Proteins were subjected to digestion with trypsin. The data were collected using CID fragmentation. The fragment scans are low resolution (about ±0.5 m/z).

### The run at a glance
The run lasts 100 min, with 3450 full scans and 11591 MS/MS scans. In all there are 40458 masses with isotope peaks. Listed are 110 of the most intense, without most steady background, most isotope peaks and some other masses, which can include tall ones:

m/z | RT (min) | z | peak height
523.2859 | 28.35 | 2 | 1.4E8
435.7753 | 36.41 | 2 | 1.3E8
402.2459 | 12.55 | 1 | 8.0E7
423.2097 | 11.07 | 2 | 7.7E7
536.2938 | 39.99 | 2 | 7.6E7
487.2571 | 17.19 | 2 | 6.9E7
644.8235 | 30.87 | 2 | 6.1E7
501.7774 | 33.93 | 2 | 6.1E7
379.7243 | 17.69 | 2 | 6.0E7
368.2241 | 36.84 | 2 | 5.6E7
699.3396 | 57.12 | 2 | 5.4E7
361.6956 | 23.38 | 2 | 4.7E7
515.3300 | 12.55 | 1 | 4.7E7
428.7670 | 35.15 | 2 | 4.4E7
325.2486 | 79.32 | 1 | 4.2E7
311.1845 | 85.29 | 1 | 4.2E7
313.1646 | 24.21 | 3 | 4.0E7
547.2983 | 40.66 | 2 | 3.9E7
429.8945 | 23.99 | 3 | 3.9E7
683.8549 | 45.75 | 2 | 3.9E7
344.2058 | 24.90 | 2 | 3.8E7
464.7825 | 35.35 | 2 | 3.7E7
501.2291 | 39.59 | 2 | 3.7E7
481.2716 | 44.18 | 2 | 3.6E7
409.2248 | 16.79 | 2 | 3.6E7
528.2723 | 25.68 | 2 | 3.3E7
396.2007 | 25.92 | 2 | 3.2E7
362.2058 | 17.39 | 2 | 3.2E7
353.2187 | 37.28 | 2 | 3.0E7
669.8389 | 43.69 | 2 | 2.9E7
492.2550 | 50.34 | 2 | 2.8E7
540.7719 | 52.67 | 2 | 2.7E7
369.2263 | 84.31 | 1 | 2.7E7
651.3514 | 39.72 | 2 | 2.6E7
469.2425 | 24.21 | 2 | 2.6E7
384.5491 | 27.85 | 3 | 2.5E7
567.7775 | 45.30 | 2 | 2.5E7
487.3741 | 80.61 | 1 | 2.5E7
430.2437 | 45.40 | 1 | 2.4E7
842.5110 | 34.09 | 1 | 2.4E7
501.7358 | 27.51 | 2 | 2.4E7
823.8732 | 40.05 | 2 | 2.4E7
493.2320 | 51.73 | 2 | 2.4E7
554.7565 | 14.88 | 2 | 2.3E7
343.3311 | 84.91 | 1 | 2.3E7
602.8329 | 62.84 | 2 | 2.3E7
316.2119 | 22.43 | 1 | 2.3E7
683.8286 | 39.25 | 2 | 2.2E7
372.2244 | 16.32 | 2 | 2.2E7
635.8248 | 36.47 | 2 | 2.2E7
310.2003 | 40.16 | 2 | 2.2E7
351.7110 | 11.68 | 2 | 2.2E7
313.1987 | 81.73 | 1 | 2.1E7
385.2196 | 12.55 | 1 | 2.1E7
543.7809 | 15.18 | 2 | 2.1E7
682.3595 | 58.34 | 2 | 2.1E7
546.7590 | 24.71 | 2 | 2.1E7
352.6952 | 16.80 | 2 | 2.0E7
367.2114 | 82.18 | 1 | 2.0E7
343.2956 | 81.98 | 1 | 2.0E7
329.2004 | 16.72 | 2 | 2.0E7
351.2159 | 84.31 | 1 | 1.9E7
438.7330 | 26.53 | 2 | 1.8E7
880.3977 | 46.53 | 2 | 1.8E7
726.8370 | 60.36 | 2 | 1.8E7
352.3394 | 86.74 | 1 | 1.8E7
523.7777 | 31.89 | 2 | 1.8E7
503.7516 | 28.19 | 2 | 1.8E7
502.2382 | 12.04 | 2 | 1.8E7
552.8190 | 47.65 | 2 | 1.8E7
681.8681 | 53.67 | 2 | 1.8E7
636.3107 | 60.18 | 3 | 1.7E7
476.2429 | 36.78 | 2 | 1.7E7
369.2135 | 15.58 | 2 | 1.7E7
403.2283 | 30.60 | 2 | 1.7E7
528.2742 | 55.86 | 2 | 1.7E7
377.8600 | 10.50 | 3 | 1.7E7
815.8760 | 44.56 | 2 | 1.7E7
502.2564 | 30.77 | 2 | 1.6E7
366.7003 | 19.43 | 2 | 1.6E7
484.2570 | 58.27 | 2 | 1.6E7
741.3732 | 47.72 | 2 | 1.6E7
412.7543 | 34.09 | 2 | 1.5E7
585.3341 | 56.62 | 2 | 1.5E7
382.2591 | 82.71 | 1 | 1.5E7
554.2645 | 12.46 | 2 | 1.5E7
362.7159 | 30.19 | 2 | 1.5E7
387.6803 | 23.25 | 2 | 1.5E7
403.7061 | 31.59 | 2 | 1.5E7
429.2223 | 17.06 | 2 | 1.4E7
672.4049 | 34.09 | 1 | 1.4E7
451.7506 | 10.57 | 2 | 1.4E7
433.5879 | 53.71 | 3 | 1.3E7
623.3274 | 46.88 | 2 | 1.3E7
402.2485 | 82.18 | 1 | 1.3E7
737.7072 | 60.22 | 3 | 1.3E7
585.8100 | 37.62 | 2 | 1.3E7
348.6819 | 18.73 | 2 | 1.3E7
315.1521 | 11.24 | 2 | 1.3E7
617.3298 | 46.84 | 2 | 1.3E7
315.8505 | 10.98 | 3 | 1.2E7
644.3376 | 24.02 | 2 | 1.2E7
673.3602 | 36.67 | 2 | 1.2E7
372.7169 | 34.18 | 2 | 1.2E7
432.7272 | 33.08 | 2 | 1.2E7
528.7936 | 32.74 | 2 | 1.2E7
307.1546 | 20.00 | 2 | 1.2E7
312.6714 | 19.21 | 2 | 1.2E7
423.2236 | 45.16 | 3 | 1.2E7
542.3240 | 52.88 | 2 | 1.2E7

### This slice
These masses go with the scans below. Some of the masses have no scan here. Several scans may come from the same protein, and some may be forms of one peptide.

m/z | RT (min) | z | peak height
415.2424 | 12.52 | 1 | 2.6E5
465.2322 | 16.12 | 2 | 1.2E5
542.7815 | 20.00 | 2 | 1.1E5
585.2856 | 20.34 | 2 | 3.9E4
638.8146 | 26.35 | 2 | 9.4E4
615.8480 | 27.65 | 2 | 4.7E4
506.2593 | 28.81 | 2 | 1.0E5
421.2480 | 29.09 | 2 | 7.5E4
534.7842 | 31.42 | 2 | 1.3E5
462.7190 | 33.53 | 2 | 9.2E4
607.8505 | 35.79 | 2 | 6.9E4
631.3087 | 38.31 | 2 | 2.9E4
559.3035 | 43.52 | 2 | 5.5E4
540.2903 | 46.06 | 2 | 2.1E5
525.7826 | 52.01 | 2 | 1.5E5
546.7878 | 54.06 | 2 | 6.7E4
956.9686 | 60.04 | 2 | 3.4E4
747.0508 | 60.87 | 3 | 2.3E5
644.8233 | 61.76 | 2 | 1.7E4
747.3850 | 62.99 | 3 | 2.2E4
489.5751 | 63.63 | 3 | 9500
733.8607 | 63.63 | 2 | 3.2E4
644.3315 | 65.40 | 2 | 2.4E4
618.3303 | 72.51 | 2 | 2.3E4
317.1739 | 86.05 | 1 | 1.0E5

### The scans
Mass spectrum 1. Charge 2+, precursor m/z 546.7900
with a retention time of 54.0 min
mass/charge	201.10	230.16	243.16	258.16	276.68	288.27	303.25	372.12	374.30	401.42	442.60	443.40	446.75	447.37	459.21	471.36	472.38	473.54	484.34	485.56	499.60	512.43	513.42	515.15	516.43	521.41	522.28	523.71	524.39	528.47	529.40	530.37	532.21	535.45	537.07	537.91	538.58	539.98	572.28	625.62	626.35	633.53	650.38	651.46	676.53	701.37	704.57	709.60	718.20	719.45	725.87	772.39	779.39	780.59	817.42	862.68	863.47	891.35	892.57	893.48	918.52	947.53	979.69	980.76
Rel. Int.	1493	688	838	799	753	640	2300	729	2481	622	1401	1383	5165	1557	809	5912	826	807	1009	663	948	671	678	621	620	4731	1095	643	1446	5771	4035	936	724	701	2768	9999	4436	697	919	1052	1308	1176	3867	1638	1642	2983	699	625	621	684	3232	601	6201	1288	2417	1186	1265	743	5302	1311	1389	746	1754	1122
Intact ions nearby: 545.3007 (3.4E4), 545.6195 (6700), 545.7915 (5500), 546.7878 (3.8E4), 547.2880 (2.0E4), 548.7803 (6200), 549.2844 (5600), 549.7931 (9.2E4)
Annotated peaks:
303.25,y2 +QR
374.30,y3 +A
521.41,y4 +F
650.38,y5 +E
779.39,y6 +E
892.57,y7 +I
446.75,y7++
979.69,y8 +S
201.10,b2 +IS
572.28,b5 +IEE
719.45,b6 +F
918.52,b8 +AQ
701.37,b6-H2O
772.39,b7-H2O
537.91,precursor-H2O++
522.28,y4 isotope
651.46,y5 isotope
893.48,y7 isotope
980.76,y8 isotope
Best candidate: ISIEEFAQR (confidence 0.99)

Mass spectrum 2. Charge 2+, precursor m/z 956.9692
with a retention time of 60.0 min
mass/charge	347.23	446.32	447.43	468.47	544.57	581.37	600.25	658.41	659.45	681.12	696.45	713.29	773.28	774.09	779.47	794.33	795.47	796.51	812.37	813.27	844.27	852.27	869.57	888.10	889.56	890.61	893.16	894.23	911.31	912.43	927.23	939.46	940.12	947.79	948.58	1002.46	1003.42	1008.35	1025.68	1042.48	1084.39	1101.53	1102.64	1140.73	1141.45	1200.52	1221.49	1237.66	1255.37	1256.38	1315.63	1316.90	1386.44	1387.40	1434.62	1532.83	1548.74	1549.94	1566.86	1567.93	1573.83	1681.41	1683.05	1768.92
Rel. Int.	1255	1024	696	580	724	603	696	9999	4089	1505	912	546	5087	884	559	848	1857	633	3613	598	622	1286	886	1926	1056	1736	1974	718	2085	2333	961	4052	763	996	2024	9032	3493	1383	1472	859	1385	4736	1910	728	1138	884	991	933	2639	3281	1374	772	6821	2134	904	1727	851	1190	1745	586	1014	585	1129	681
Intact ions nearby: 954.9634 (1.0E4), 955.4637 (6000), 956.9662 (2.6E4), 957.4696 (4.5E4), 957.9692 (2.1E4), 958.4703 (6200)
Annotated peaks:
347.23,y3 +DGR
446.32,y4 +V
773.28,y7 +DPD
888.10,y8 +D
1002.46,y9 +N
1101.53,y10 +V
1200.52,y11 +V
1315.63,y12 +D
1386.44,y13 +A
844.27,y16++ +NSV
713.29,b7
812.37,b8 +V
911.31,b9 +V
1025.68,b10 +N
1140.73,b11 +D
1255.37,b12 +D
1566.86,b15 +PDV
1084.39,y10-NH3
581.37,b6-NH3
696.45,b7-NH3
794.33,b8-H2O
795.47,b8-NH3
1008.35,b10-NH3
1237.66,b12-H2O
1548.74,b15-H2O
658.41,y6 or y12++
947.79,precursor-H2O++
774.09,y7 isotope
796.51,b8-NH3 isotope
813.27,b8 isotope
1003.42,y9 isotope
1102.64,y10 isotope
1387.40,y13 isotope
1567.93,b15 isotope
Best candidate: LINSVADVVNDDPDVDGR (confidence 0.99)

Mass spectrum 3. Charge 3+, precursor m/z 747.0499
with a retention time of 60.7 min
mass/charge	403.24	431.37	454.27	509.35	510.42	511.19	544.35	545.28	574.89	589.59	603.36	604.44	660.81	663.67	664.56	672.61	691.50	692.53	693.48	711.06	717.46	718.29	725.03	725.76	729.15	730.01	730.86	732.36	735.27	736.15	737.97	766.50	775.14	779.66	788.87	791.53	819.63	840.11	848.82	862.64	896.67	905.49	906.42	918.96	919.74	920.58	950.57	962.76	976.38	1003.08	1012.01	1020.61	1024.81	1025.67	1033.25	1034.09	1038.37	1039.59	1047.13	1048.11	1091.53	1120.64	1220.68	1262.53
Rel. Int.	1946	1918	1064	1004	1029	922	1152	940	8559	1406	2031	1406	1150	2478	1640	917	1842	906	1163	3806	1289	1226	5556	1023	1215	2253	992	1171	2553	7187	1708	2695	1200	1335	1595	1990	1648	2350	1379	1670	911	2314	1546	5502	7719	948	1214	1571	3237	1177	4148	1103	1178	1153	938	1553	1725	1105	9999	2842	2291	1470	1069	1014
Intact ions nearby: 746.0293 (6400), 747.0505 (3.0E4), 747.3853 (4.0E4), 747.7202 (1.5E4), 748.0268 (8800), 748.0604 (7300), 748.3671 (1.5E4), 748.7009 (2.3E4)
Annotated peaks: none made
Best candidate: no confident match

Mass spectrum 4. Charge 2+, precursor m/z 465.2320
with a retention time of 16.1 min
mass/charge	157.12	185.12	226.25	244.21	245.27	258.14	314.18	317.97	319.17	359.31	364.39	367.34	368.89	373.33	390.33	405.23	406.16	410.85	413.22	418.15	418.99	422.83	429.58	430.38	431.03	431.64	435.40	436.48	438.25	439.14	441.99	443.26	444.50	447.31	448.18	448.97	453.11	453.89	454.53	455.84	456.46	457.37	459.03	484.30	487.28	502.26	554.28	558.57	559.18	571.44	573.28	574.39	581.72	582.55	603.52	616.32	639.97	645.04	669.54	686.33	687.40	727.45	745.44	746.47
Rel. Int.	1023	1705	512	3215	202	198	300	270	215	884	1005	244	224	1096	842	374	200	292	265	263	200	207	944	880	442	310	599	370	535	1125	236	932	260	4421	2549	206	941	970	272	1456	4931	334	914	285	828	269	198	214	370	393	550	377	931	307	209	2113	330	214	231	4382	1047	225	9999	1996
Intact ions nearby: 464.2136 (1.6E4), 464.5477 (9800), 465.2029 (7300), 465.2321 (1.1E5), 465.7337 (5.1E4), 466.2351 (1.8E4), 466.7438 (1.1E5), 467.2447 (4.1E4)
Annotated peaks:
244.21,y2 +PK
359.31,y3 +D
487.28,y4 +Q
616.32,y5 +E
745.44,y6 +E
373.33,y6++
185.12,b2 +AL
314.18,b3 +E
443.26,b4 +E
571.44,b5 +Q
686.33,b6 +D
226.25,y2-H2O
727.45,y6-H2O
364.39,y6-H2O++
554.28,b5-NH3
157.12,a2
456.46,precursor-H2O++
687.40,b6 isotope
746.47,y6 isotope
Best candidate: ALEEQDPK (confidence 0.99)

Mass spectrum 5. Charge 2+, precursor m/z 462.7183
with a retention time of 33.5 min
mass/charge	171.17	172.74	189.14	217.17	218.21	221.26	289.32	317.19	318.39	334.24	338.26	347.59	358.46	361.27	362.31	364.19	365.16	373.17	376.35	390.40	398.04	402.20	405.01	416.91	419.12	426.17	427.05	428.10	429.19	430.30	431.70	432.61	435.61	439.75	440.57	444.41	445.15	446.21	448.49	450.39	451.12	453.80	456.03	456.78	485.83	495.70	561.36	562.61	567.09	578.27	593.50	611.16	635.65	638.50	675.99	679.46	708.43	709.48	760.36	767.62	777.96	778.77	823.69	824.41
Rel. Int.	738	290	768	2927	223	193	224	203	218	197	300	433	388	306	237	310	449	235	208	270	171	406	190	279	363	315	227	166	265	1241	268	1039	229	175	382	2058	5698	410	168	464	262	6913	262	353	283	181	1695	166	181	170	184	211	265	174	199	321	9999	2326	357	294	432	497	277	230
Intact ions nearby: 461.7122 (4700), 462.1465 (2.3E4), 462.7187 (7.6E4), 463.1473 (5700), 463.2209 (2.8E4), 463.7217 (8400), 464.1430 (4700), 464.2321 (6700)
Annotated peaks:
317.19,y3 +AVK
561.36,y5 +DE
708.43,y6 +F
217.17,b2 +TD
364.19,b3 +F
679.46,b6 +DEA
760.36,b7-H2O
189.14,a2
453.80,precursor-H2O++
709.48,y6 isotope
Best candidate: TDFDEAVK (confidence 0.99)

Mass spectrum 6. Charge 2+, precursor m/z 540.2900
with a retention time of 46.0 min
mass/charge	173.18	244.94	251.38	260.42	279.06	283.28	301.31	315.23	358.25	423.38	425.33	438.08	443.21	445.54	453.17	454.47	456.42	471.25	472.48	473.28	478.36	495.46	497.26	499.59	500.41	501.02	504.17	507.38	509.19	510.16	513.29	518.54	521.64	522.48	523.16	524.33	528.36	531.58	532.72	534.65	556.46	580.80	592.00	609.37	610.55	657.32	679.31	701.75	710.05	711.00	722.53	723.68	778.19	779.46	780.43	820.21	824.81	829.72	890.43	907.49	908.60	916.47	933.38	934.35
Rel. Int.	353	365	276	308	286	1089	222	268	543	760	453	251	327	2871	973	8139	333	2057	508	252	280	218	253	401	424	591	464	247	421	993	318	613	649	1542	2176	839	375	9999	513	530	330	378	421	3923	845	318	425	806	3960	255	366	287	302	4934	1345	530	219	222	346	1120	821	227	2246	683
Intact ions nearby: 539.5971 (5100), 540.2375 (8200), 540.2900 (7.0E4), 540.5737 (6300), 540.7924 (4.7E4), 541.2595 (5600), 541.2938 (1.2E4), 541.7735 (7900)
Annotated peaks:
423.38,y3 +YIK
609.37,y5 +AD
722.53,y6 +I
779.46,y7 +G
907.49,y8 +Q
454.47,y8++
173.18,b2 +AT
301.31,b3 +Q
358.25,b4 +G
471.25,b5 +I
657.32,b7 +AD
933.38,b9 +YI
283.28,b3-H2O
916.47,b9-NH3
531.58,precursor-H2O++
610.55,y5 isotope
780.43,y7 isotope
908.60,y8 isotope
934.35,b9 isotope
Best candidate: ATQGIADYIK (confidence 0.99)

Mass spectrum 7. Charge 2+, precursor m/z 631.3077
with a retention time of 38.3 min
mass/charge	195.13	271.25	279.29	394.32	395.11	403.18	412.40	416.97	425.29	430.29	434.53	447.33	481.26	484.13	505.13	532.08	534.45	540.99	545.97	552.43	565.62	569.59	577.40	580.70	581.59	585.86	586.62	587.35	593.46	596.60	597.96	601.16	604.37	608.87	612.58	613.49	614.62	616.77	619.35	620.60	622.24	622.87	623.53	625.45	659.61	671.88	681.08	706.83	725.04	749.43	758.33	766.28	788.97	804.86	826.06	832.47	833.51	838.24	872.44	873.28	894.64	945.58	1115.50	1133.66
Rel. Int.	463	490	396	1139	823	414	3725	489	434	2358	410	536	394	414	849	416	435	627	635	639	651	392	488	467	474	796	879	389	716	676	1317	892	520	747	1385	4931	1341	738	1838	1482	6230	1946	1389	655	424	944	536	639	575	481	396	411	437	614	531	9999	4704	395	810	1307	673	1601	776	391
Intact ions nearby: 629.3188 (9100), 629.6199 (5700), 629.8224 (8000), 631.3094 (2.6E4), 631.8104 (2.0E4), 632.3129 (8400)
Annotated peaks:
505.13,y5
620.60,y6 +N[+0.9840]
832.47,y8 +PD
945.58,y9 +L
552.43,y11++ +GT
430.29,b5
1115.50,b12
412.40,b5-H2O
622.24,precursor-H2O++
833.51,y8 isotope
Best candidate: SAGTLPDN[+0.9840]GAMVK (confidence 0.75); else anything else (confidence 0.25)

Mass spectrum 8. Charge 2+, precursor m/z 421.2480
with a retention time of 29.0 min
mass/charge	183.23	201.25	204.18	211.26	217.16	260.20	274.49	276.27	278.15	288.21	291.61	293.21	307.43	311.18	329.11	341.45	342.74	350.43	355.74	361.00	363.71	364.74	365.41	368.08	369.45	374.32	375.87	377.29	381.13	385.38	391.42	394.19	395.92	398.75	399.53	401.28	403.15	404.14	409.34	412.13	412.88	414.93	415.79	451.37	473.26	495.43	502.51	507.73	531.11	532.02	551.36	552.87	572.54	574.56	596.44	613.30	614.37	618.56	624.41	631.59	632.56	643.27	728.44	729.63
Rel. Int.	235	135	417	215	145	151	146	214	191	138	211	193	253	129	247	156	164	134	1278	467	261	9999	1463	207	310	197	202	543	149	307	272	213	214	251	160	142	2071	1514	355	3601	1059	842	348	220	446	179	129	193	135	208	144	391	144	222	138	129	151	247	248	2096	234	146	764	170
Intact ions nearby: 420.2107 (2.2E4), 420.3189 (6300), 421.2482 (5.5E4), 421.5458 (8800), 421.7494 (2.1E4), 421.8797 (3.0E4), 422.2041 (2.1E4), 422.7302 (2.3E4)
Annotated peaks:
473.26,y4
574.56,y5 +T
631.59,y6 +G
728.44,y7 +P
364.74,y7++
211.26,b2 +IP
369.45,b4 +GT
355.74,y7-H2O++
183.23,a2
412.13,precursor-H2O++
632.56,y6 isotope
729.63,y7 isotope
Best candidate: IPGTNALR (confidence 0.75); else anything else (confidence 0.25)

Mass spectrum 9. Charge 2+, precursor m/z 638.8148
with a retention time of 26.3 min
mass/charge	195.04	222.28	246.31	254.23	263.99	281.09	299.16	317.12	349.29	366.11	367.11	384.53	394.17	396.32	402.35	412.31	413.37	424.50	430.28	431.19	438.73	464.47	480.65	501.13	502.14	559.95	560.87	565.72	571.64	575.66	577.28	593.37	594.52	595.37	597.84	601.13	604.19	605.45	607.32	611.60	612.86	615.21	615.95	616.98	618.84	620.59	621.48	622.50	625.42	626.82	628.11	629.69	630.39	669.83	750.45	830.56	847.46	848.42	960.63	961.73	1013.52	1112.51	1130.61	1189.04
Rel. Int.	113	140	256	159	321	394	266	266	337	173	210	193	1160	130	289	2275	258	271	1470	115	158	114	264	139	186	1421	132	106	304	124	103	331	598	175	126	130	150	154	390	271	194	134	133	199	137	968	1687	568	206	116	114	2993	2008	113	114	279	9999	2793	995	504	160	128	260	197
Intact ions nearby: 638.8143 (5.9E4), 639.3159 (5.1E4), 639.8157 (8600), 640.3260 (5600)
Annotated peaks:
246.31,y2 +VK
847.46,y8
424.50,y8++
960.63,y9 +L
480.65,y9++
559.95,y11++ +GT
317.12,b4
430.28,b5 +L
1130.61,b12
830.56,y8-NH3
299.16,b4-H2O
412.31,b5-H2O
402.35,a5
629.69,precursor-H2O++
413.37,b5-H2O isotope
431.19,b5 isotope
848.42,y8 isotope
961.73,y9 isotope
Best candidate: SAGTLPDNGAM[+15.9949]VK (confidence 0.95)

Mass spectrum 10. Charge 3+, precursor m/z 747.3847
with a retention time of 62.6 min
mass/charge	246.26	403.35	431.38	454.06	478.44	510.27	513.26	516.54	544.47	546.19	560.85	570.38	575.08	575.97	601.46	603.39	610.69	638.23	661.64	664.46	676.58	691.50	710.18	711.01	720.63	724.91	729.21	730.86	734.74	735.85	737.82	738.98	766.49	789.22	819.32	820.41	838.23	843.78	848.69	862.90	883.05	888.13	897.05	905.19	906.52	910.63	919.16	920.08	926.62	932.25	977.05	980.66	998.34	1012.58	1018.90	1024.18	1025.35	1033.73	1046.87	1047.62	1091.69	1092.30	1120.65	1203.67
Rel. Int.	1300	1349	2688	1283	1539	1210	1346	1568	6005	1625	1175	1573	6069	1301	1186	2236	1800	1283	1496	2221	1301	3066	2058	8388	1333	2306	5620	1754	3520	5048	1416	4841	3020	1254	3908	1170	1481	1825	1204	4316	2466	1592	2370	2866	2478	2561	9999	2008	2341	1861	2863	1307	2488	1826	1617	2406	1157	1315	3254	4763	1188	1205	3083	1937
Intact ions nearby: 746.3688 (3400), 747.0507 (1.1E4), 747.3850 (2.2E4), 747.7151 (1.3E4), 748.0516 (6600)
Annotated peaks:
575.08,y11++
603.39,y12++ +G
546.19,b10++
888.13,b17++
1046.87,b20++ +ADM
789.22,y8-NH3
919.16,y9 or b8
Best candidate: ELSAFIEEDGKTLAALSADMK with an M+1 precursor (confidence 0.65); else anything else (confidence 0.35)

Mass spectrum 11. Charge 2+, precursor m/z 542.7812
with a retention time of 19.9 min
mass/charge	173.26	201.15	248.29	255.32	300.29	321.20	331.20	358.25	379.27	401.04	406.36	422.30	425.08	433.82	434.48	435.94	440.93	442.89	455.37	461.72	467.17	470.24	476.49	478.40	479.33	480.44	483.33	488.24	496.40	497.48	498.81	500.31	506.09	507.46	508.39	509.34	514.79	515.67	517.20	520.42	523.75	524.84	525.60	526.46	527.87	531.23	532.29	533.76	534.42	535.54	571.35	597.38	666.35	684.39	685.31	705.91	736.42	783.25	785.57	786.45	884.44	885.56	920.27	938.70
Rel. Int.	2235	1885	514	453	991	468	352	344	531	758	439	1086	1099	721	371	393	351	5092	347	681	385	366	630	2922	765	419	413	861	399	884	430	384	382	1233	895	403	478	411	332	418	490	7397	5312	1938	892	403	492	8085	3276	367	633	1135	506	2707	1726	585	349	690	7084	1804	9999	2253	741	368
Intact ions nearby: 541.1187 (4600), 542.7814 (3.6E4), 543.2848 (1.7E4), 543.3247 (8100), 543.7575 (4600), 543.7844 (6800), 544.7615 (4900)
Annotated peaks:
248.29,y2 +TK
496.40,y4 +M[+15.9949]T
597.38,y5 +T
684.39,y6 +S
785.57,y7 +T
884.44,y8 +V
442.89,y8++
201.15,b2 +SI
300.29,b3 +V
488.24,b5 +TS
736.42,b7 +TM[+15.9949]
331.20,y3-H2O
666.35,y6-H2O
470.24,b5-H2O
571.35,b6-H2O
173.26,a2
533.76,precursor-H2O++
786.45,y7 isotope
885.56,y8 isotope
Best candidate: SIVTSTM[+15.9949]TTK (confidence 0.99)

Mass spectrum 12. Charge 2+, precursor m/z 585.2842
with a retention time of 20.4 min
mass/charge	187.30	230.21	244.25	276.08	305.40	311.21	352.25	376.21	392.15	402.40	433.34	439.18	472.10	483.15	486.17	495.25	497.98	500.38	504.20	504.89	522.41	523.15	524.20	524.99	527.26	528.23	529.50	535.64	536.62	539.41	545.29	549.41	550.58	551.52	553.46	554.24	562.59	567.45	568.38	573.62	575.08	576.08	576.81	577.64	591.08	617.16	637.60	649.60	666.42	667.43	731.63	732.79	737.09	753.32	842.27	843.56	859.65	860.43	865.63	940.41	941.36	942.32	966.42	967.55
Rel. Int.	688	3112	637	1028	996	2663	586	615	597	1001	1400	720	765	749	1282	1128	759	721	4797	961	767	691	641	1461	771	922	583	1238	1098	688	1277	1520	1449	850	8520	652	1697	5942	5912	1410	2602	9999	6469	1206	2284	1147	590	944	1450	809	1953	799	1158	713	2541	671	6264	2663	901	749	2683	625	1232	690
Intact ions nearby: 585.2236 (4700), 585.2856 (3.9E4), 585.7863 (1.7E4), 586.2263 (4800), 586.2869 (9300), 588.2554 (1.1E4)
Annotated peaks:
305.40,y3 +TGK
433.34,y4 +Q
504.20,y5 +A
731.63,y7 +NL
859.65,y8 +Q
311.21,b2 +YM[+15.9949]
439.18,b3 +Q
553.46,b4 +N
666.42,b5 +L
865.63,b7 +AQ
966.42,b8 +T
187.30,y2-NH3
576.08,precursor-H2O++
667.43,b5 isotope
732.79,y7 isotope
967.55,b8 isotope
Best candidate: YM[+15.9949]QNLAQTGK (confidence 0.99)

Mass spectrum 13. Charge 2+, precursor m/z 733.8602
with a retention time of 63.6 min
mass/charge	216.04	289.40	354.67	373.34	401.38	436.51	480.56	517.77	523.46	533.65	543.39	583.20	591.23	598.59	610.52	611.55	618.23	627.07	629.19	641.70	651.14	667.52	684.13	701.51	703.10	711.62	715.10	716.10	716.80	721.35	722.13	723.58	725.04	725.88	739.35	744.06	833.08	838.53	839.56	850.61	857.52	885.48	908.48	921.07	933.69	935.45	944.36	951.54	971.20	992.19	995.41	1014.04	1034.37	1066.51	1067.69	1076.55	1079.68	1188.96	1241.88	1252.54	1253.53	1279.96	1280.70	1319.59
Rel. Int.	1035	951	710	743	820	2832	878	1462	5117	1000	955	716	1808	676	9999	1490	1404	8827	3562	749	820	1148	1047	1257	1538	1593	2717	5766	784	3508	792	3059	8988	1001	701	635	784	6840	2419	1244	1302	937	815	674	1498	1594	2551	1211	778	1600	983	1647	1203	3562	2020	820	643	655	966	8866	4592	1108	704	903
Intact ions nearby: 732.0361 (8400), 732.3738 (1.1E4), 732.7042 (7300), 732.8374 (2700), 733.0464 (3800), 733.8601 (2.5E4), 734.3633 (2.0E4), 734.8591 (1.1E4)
Annotated peaks:
289.40,y2 +NR
436.51,y3 +F
523.46,y4 +S
610.52,y5 +S
723.58,y6 +L
838.53,y7 +D
951.54,y8 +I
1066.51,y9 +D
598.59,y10++ +E
1252.54,y11 +G
627.07,y11++
401.38,b4
629.19,b6 +DI
857.52,b8 +DL
373.34,a4
725.04,precursor-H2O++
611.55,y5 isotope
1067.69,y9 isotope
1253.53,y11 isotope
Best candidate: TIGEDIDLSSFNR (confidence 0.99)

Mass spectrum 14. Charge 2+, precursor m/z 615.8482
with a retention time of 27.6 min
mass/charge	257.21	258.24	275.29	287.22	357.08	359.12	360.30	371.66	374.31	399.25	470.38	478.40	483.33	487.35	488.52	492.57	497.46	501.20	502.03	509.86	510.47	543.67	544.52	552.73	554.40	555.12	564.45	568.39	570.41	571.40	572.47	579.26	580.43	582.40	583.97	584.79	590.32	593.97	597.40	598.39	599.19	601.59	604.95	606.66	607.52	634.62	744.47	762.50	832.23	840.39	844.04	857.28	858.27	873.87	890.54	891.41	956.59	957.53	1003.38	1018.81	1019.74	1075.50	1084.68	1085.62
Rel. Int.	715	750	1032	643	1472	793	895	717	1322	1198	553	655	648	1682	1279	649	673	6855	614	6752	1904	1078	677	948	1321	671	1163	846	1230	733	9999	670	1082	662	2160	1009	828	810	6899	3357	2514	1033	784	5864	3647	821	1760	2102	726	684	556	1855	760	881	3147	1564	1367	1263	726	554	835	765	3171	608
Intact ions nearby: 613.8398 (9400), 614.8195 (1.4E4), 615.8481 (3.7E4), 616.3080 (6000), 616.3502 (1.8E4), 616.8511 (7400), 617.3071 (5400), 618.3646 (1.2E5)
Annotated peaks:
275.29,y2 +QK
374.31,y3 +V
487.35,y4 +L
762.50,y6 +QM[+15.9949]
890.54,y7 +Q
509.86,y8++ +Q
597.40,b5
744.47,b6 +M[+15.9949]
956.59,b8 +LV
1084.68,b9 +Q
257.21,y2-H2O
258.24,y2-NH3
470.38,y4-NH3
580.43,b5-NH3
840.39,b7-NH3
606.66,precursor-H2O++
598.39,b5 isotope
891.41,y7 isotope
1085.62,b9 isotope
Best candidate: VLQQQM[+15.9949]LVQK (confidence 0.99)

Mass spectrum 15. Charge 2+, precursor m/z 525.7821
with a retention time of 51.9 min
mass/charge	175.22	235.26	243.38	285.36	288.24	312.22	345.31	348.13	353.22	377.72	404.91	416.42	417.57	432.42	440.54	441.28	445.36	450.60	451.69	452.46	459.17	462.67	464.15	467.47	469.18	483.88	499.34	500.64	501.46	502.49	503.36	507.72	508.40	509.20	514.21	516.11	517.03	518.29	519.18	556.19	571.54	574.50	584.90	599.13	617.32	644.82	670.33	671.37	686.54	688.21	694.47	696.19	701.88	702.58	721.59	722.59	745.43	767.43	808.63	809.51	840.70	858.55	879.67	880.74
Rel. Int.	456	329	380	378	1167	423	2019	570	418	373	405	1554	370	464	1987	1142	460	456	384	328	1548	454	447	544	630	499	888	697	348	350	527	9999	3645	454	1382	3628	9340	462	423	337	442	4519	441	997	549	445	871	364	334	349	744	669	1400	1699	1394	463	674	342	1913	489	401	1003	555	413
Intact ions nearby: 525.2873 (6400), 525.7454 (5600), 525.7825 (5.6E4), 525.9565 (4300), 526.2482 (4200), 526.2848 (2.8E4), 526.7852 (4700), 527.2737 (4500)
Annotated peaks:
175.22,y1 +R
288.24,y2 +L
345.31,y3 +G
416.42,y4 +A
574.50,y6 +GT
721.59,y7 +F
808.63,y8 +S
243.38,b2 +EL
499.34,y5-H2O
312.22,b3-H2O
459.17,b4-H2O
745.43,b8-H2O
858.55,b9-H2O
517.03,precursor-H2O++
417.57,y4 isotope
722.59,y7 isotope
809.51,y8 isotope
Best candidate: ELSFGTAGLR (confidence 0.99)

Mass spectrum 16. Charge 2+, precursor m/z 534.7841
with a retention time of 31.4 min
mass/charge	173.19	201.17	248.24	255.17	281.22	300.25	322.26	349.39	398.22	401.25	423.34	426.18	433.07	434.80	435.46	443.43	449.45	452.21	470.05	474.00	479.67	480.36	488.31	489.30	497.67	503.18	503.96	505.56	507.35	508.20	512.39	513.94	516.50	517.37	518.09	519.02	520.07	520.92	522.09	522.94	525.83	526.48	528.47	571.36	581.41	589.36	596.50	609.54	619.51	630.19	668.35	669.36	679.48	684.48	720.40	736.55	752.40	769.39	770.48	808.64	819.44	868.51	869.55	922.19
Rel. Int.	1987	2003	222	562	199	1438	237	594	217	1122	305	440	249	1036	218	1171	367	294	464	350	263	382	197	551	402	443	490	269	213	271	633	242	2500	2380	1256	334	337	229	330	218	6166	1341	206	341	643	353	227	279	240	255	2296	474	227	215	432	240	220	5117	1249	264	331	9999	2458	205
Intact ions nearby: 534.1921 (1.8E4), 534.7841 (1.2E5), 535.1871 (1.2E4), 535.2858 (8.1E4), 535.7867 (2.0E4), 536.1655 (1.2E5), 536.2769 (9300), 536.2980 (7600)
Compared with scan 11, the neutral mass is about 15.99 Da lighter. Recurring here: that scan's b2, b3, b5 and y2. Moved by the same mass: that scan's b7 to 720.40, y4 to 480.36, y5 to 581.41, y6 to 668.35, y7 to 769.39.
Annotated peaks:
248.24,y2 +TK
349.39,y3 +T
480.36,y4 +M
581.41,y5 +T
668.35,y6 +S
769.39,y7 +T
868.51,y8 +V
434.80,y8++
201.17,b2 +SI
300.25,b3 +V
401.25,b4 +T
488.31,b5 +S
589.36,b6 +T
720.40,b7 +M
752.40,y7-NH3
571.36,b6-H2O
173.19,a2
525.83,precursor-H2O++
669.36,y6 isotope
770.48,y7 isotope
869.55,y8 isotope
Best candidate: SIVTSTMTTK (confidence 0.99)

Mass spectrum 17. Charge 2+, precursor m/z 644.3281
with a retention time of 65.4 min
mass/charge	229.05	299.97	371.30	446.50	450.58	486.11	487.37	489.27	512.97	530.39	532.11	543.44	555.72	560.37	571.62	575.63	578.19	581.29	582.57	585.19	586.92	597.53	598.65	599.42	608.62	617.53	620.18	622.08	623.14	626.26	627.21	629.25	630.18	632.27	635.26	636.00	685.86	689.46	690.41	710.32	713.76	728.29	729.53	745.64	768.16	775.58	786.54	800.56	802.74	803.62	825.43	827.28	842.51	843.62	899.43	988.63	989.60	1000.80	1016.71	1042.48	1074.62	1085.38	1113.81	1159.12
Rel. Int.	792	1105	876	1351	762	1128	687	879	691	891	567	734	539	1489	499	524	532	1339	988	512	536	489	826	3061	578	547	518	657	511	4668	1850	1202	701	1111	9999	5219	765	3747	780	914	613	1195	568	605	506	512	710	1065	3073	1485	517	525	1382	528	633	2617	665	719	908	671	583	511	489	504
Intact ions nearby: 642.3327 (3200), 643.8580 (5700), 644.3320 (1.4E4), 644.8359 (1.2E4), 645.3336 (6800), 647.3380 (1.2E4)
Annotated peaks:
446.50,y4
560.37,y5 +N
689.46,y6 +E
802.74,y7 +L
988.63,y9 +DA
530.39,y10++ +A
586.92,y11++ +L
229.05,b2 +DL
299.97,b3 +A
599.42,b6 +DAL
728.29,b7 +E
842.51,b8 +N
899.43,b9 +G
1113.81,b11 +TI
371.30,y3-H2O
543.44,y5-NH3
581.29,b6-H2O
710.32,b7-H2O
825.43,b8-NH3
486.11,b5 or y9-H2O++
635.26,precursor-H2O++
690.41,y6 isotope
803.62,y7 isotope
843.62,b8 isotope
989.60,y9 isotope
Best candidate: DLADALENGTIR (confidence 0.99)

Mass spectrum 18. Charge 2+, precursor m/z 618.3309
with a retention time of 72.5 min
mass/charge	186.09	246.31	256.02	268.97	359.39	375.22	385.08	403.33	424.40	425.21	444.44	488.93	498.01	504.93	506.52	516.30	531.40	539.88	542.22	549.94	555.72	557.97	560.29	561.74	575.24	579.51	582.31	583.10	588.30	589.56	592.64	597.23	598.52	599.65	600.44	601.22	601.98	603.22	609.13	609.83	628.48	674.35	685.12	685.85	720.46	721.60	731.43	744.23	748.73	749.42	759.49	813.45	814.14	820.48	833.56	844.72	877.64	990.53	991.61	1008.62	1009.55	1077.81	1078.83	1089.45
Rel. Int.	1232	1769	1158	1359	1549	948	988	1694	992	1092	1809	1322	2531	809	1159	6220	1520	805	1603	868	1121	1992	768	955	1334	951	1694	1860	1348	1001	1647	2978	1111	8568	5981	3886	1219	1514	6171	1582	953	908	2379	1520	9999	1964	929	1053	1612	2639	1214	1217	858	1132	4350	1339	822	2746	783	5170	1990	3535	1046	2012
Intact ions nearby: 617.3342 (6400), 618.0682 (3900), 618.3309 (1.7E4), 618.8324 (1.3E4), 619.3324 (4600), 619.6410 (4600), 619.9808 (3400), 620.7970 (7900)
Annotated peaks:
246.31,y2 +VK
359.39,y3 +I
506.52,y4 +F
720.46,y6 +VD
833.56,y7 +I
1077.81,y9 +DE
403.33,b4
516.30,b5 +I
990.53,b9
375.22,a4
609.13,precursor-H2O++
721.60,y6 isotope
991.61,b9 isotope
1078.83,y9 isotope
Best candidate: SADEIVDFIVK (confidence 0.95)

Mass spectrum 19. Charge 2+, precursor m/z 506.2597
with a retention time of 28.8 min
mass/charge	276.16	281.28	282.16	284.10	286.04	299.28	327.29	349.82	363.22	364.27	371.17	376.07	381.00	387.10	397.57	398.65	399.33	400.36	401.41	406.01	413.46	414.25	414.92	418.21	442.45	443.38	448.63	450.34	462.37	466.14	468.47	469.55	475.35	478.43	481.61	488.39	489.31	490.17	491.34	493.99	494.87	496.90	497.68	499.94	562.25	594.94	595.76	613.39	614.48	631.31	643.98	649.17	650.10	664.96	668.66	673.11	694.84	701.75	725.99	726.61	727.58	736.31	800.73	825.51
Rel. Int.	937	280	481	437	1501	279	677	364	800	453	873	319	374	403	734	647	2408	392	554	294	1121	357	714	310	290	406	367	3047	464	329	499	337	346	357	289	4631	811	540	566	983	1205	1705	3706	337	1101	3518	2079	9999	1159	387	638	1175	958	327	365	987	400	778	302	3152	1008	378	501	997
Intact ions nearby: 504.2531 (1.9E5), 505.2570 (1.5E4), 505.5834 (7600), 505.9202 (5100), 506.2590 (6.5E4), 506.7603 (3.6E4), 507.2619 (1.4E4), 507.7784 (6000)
Annotated peaks:
276.16,y2 +TR
363.22,y3 +S
450.34,y4 +S
613.39,y5 +Y
726.61,y6 +I
825.51,y7 +V
413.46,y7++
286.04,b3 +ADV
399.33,b4 +I
562.25,b5 +Y
649.17,b6 +S
736.31,b7 +S
631.31,b6-H2O
497.68,precursor-H2O++
400.36,b4 isotope
614.48,y5 isotope
727.58,y6 isotope
Best candidate: ADVIYSSTR (confidence 0.99)

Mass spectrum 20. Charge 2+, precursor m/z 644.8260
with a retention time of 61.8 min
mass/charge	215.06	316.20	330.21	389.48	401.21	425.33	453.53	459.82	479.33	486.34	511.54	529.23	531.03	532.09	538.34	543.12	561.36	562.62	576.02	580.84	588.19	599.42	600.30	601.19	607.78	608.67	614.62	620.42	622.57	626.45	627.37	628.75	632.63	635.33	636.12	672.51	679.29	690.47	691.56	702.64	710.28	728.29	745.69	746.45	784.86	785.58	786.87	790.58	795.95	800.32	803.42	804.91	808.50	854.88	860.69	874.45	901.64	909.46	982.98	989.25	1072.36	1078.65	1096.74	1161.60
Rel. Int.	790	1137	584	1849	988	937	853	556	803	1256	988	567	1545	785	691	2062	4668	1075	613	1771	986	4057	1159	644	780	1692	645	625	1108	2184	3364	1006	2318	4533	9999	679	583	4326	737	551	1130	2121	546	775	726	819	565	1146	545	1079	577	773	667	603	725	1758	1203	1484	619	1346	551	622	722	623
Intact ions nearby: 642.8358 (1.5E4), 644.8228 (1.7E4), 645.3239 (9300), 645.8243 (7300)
Annotated peaks:
389.48,y3 +TIR
561.36,y5 +N[+0.9840]G
690.47,y6 +E
803.42,y7 +L
874.45,y8 +A
531.03,y10++ +AD
486.34,b5
599.42,b6 +L
728.29,b7 +E
672.51,y6-H2O
785.58,y7-H2O
710.28,b7-H2O
1096.74,b11-H2O
636.12,precursor-H2O++
600.30,b6 isotope
691.56,y6 isotope
Best candidate: DLADALEN[+0.9840]GTIR (confidence 0.90)

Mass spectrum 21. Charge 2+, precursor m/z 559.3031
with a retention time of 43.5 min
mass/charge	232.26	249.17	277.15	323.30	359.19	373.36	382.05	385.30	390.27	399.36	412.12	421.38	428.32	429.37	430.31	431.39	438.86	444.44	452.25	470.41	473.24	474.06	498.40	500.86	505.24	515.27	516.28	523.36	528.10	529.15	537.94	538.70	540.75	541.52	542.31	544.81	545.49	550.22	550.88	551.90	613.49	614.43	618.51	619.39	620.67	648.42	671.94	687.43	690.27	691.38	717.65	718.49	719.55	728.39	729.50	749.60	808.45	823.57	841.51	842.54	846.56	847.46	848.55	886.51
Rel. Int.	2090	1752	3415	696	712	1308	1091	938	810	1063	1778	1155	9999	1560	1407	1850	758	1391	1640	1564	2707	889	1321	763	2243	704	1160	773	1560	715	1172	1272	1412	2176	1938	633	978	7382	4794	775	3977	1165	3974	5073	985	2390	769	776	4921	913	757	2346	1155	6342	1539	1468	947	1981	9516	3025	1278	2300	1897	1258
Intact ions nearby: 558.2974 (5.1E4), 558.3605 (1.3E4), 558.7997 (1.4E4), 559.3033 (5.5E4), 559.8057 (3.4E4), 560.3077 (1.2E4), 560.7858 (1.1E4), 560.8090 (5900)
Annotated peaks:
232.26,y2 +GR
428.32,y4 +PV
613.49,y6 +GQ
728.39,y7 +D
841.51,y8 +I
421.38,y8++
277.15,b2 +LY
390.27,b3 +I
505.24,b4 +D
690.27,b6 +GQ
886.51,b8 +PV
249.17,a2
550.22,precursor-H2O++
429.37,y4 isotope
614.43,y6 isotope
691.38,b6 isotope
729.50,y7 isotope
842.54,y8 isotope
Best candidate: LYIDGQPVGR (confidence 0.75); else anything else (confidence 0.25)

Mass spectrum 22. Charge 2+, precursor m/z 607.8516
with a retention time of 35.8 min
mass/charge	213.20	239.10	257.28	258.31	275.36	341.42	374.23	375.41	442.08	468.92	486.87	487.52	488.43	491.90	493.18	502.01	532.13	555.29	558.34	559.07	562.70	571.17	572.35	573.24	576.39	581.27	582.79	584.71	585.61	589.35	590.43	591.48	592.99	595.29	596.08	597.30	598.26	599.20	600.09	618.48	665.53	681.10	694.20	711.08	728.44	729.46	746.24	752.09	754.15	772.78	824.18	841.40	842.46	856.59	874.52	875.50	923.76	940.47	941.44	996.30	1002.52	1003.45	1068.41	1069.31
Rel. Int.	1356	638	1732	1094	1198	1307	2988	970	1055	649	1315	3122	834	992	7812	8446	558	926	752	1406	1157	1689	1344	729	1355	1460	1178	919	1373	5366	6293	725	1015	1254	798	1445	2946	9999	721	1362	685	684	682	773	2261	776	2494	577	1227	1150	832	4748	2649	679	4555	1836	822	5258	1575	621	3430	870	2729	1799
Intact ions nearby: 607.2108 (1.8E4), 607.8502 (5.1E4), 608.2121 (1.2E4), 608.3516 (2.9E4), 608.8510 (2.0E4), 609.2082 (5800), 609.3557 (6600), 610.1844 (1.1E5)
Compared with scan 14, this peptide measures about 15.99 Da lighter. The peaks in common include scan 14's b5, y2, y3 and y4. Shifted by that mass: scan 14's b6 to 728.44, b8 to 940.47, b9 to 1068.41, y6 to 746.24, y7 to 874.52.
Annotated peaks:
275.36,y2 +QK
374.23,y3 +V
487.52,y4 +L
618.48,y5 +M
746.24,y6 +Q
874.52,y7 +Q
1002.52,y8 +Q
502.01,y8++
558.34,y9++ +L
213.20,b2 +VL
341.42,b3 +Q
597.30,b5 +QQ
728.44,b6 +M
841.40,b7 +L
940.47,b8 +V
1068.41,b9 +Q
257.28,y2-H2O
856.59,y7-H2O
599.20,precursor-H2O++
375.41,y3 isotope
488.43,y4 isotope
842.46,b7 isotope
875.50,y7 isotope
941.44,b8 isotope
1003.45,y8 isotope
1069.31,b9 isotope
Best candidate: VLQQQMLVQK (confidence 0.99)

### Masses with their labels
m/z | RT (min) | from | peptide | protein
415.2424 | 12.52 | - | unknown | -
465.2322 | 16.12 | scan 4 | ALEEQDPK | Alpha-1,4 glucan phosphorylase (A0A1M6B4F3)
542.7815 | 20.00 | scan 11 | SIVTSTM[+15.9949]TTK | Phosphoglucomutase (A0A1M5YL40)
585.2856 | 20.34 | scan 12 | YM[+15.9949]QNLAQTGK | Threonine synthase (A0A1M6EI46)
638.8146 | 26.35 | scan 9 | SAGTLPDNGAM[+15.9949]VK | Phosphoglucomutase (A0A1M5YL40)
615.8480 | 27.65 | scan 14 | VLQQQM[+15.9949]LVQK | BREX system P-loop protein BrxC (A0A1M5WZ67)
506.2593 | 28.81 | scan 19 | ADVIYSSTR | Threonine synthase (A0A1M6EI46)
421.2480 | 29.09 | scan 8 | IPGTNALR (uncertain) | Phosphoglucomutase (A0A1M5YL40), if the peptide is right
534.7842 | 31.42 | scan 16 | SIVTSTMTTK | Phosphoglucomutase (A0A1M5YL40)
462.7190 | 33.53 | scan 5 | TDFDEAVK | Phosphoglucomutase (A0A1M5YL40)
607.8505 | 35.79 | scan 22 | VLQQQMLVQK | BREX system P-loop protein BrxC (A0A1M5WZ67)
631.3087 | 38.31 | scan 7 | SAGTLPDN[+0.9840]GAMVK (uncertain) | Phosphoglucomutase (A0A1M5YL40), if the peptide is right
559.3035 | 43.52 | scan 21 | LYIDGQPVGR (uncertain) | beta-galactosidase (A0A1M6B6P0), if the peptide is right
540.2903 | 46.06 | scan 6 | ATQGIADYIK | Phosphoglucomutase (A0A1M5YL40)
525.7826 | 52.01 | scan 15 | ELSFGTAGLR | Phosphoglucomutase (A0A1M5YL40)
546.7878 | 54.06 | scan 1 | ISIEEFAQR | BREX system P-loop protein BrxC (A0A1M5WZ67)
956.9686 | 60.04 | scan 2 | LINSVADVVNDDPDVDGR | Alpha-1,4 glucan phosphorylase (A0A1M6B4F3)
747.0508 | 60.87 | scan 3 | unknown | -
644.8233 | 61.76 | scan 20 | DLADALEN[+0.9840]GTIR | Glycerate dehydrogenase (A0A1M5X405)
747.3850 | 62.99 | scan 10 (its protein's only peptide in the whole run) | ELSAFIEEDGKTLAALSADMK with an M+1 precursor (uncertain) | Nuclease SbcCD subunit C (C6LAW6), if the peptide is right (rests on one peptide)
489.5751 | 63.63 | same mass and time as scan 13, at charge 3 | TIGEDIDLSSFNR | Glycerate dehydrogenase (A0A1M5X405)
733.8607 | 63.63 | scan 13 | TIGEDIDLSSFNR | Glycerate dehydrogenase (A0A1M5X405)
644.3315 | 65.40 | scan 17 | DLADALENGTIR | Glycerate dehydrogenase (A0A1M5X405)
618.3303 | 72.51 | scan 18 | SADEIVDFIVK | BREX system P-loop protein BrxC (A0A1M5WZ67)
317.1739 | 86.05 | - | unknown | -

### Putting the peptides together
- Scans 1, 14, 18 and 22: 3 peptides of BREX system P-loop protein BrxC (SAMN02745229_01197, A0A1M5WZ67, Butyrivibrio fibrisolvens). These scans cover residues 237-245, 532-541 and 848-858 of its 1206 residues.
- Scans 2 and 4: 2 peptides of Alpha-1,4 glucan phosphorylase (SAMN02745229_03087, A0A1M6B4F3, Butyrivibrio fibrisolvens). These scans cover residues 61-68 and 609-626 of its 825 residues.
- Scans 5, 6, 9, 11, 15 and 16: 5 peptides of Phosphoglucomutase (SAMN02745229_01555, A0A1M5YL40, Butyrivibrio fibrisolvens). These scans cover residues 48-57, 75-84, 196-203 and 349-371 of its 586 residues. Scans 7 and 8 may belong here too.
- Scans 12 and 19: 2 peptides of Threonine synthase (SAMN02745229_03734, A0A1M6EI46, Butyrivibrio fibrisolvens). These scans cover residues 2-10 and 348-357 of its 495 residues.
- Scans 13, 17 and 20: 2 peptides of Glycerate dehydrogenase (SAMN02745229_01275, A0A1M5X405, Butyrivibrio fibrisolvens). These scans cover residues 10-22 and 242-253 of its 312 residues.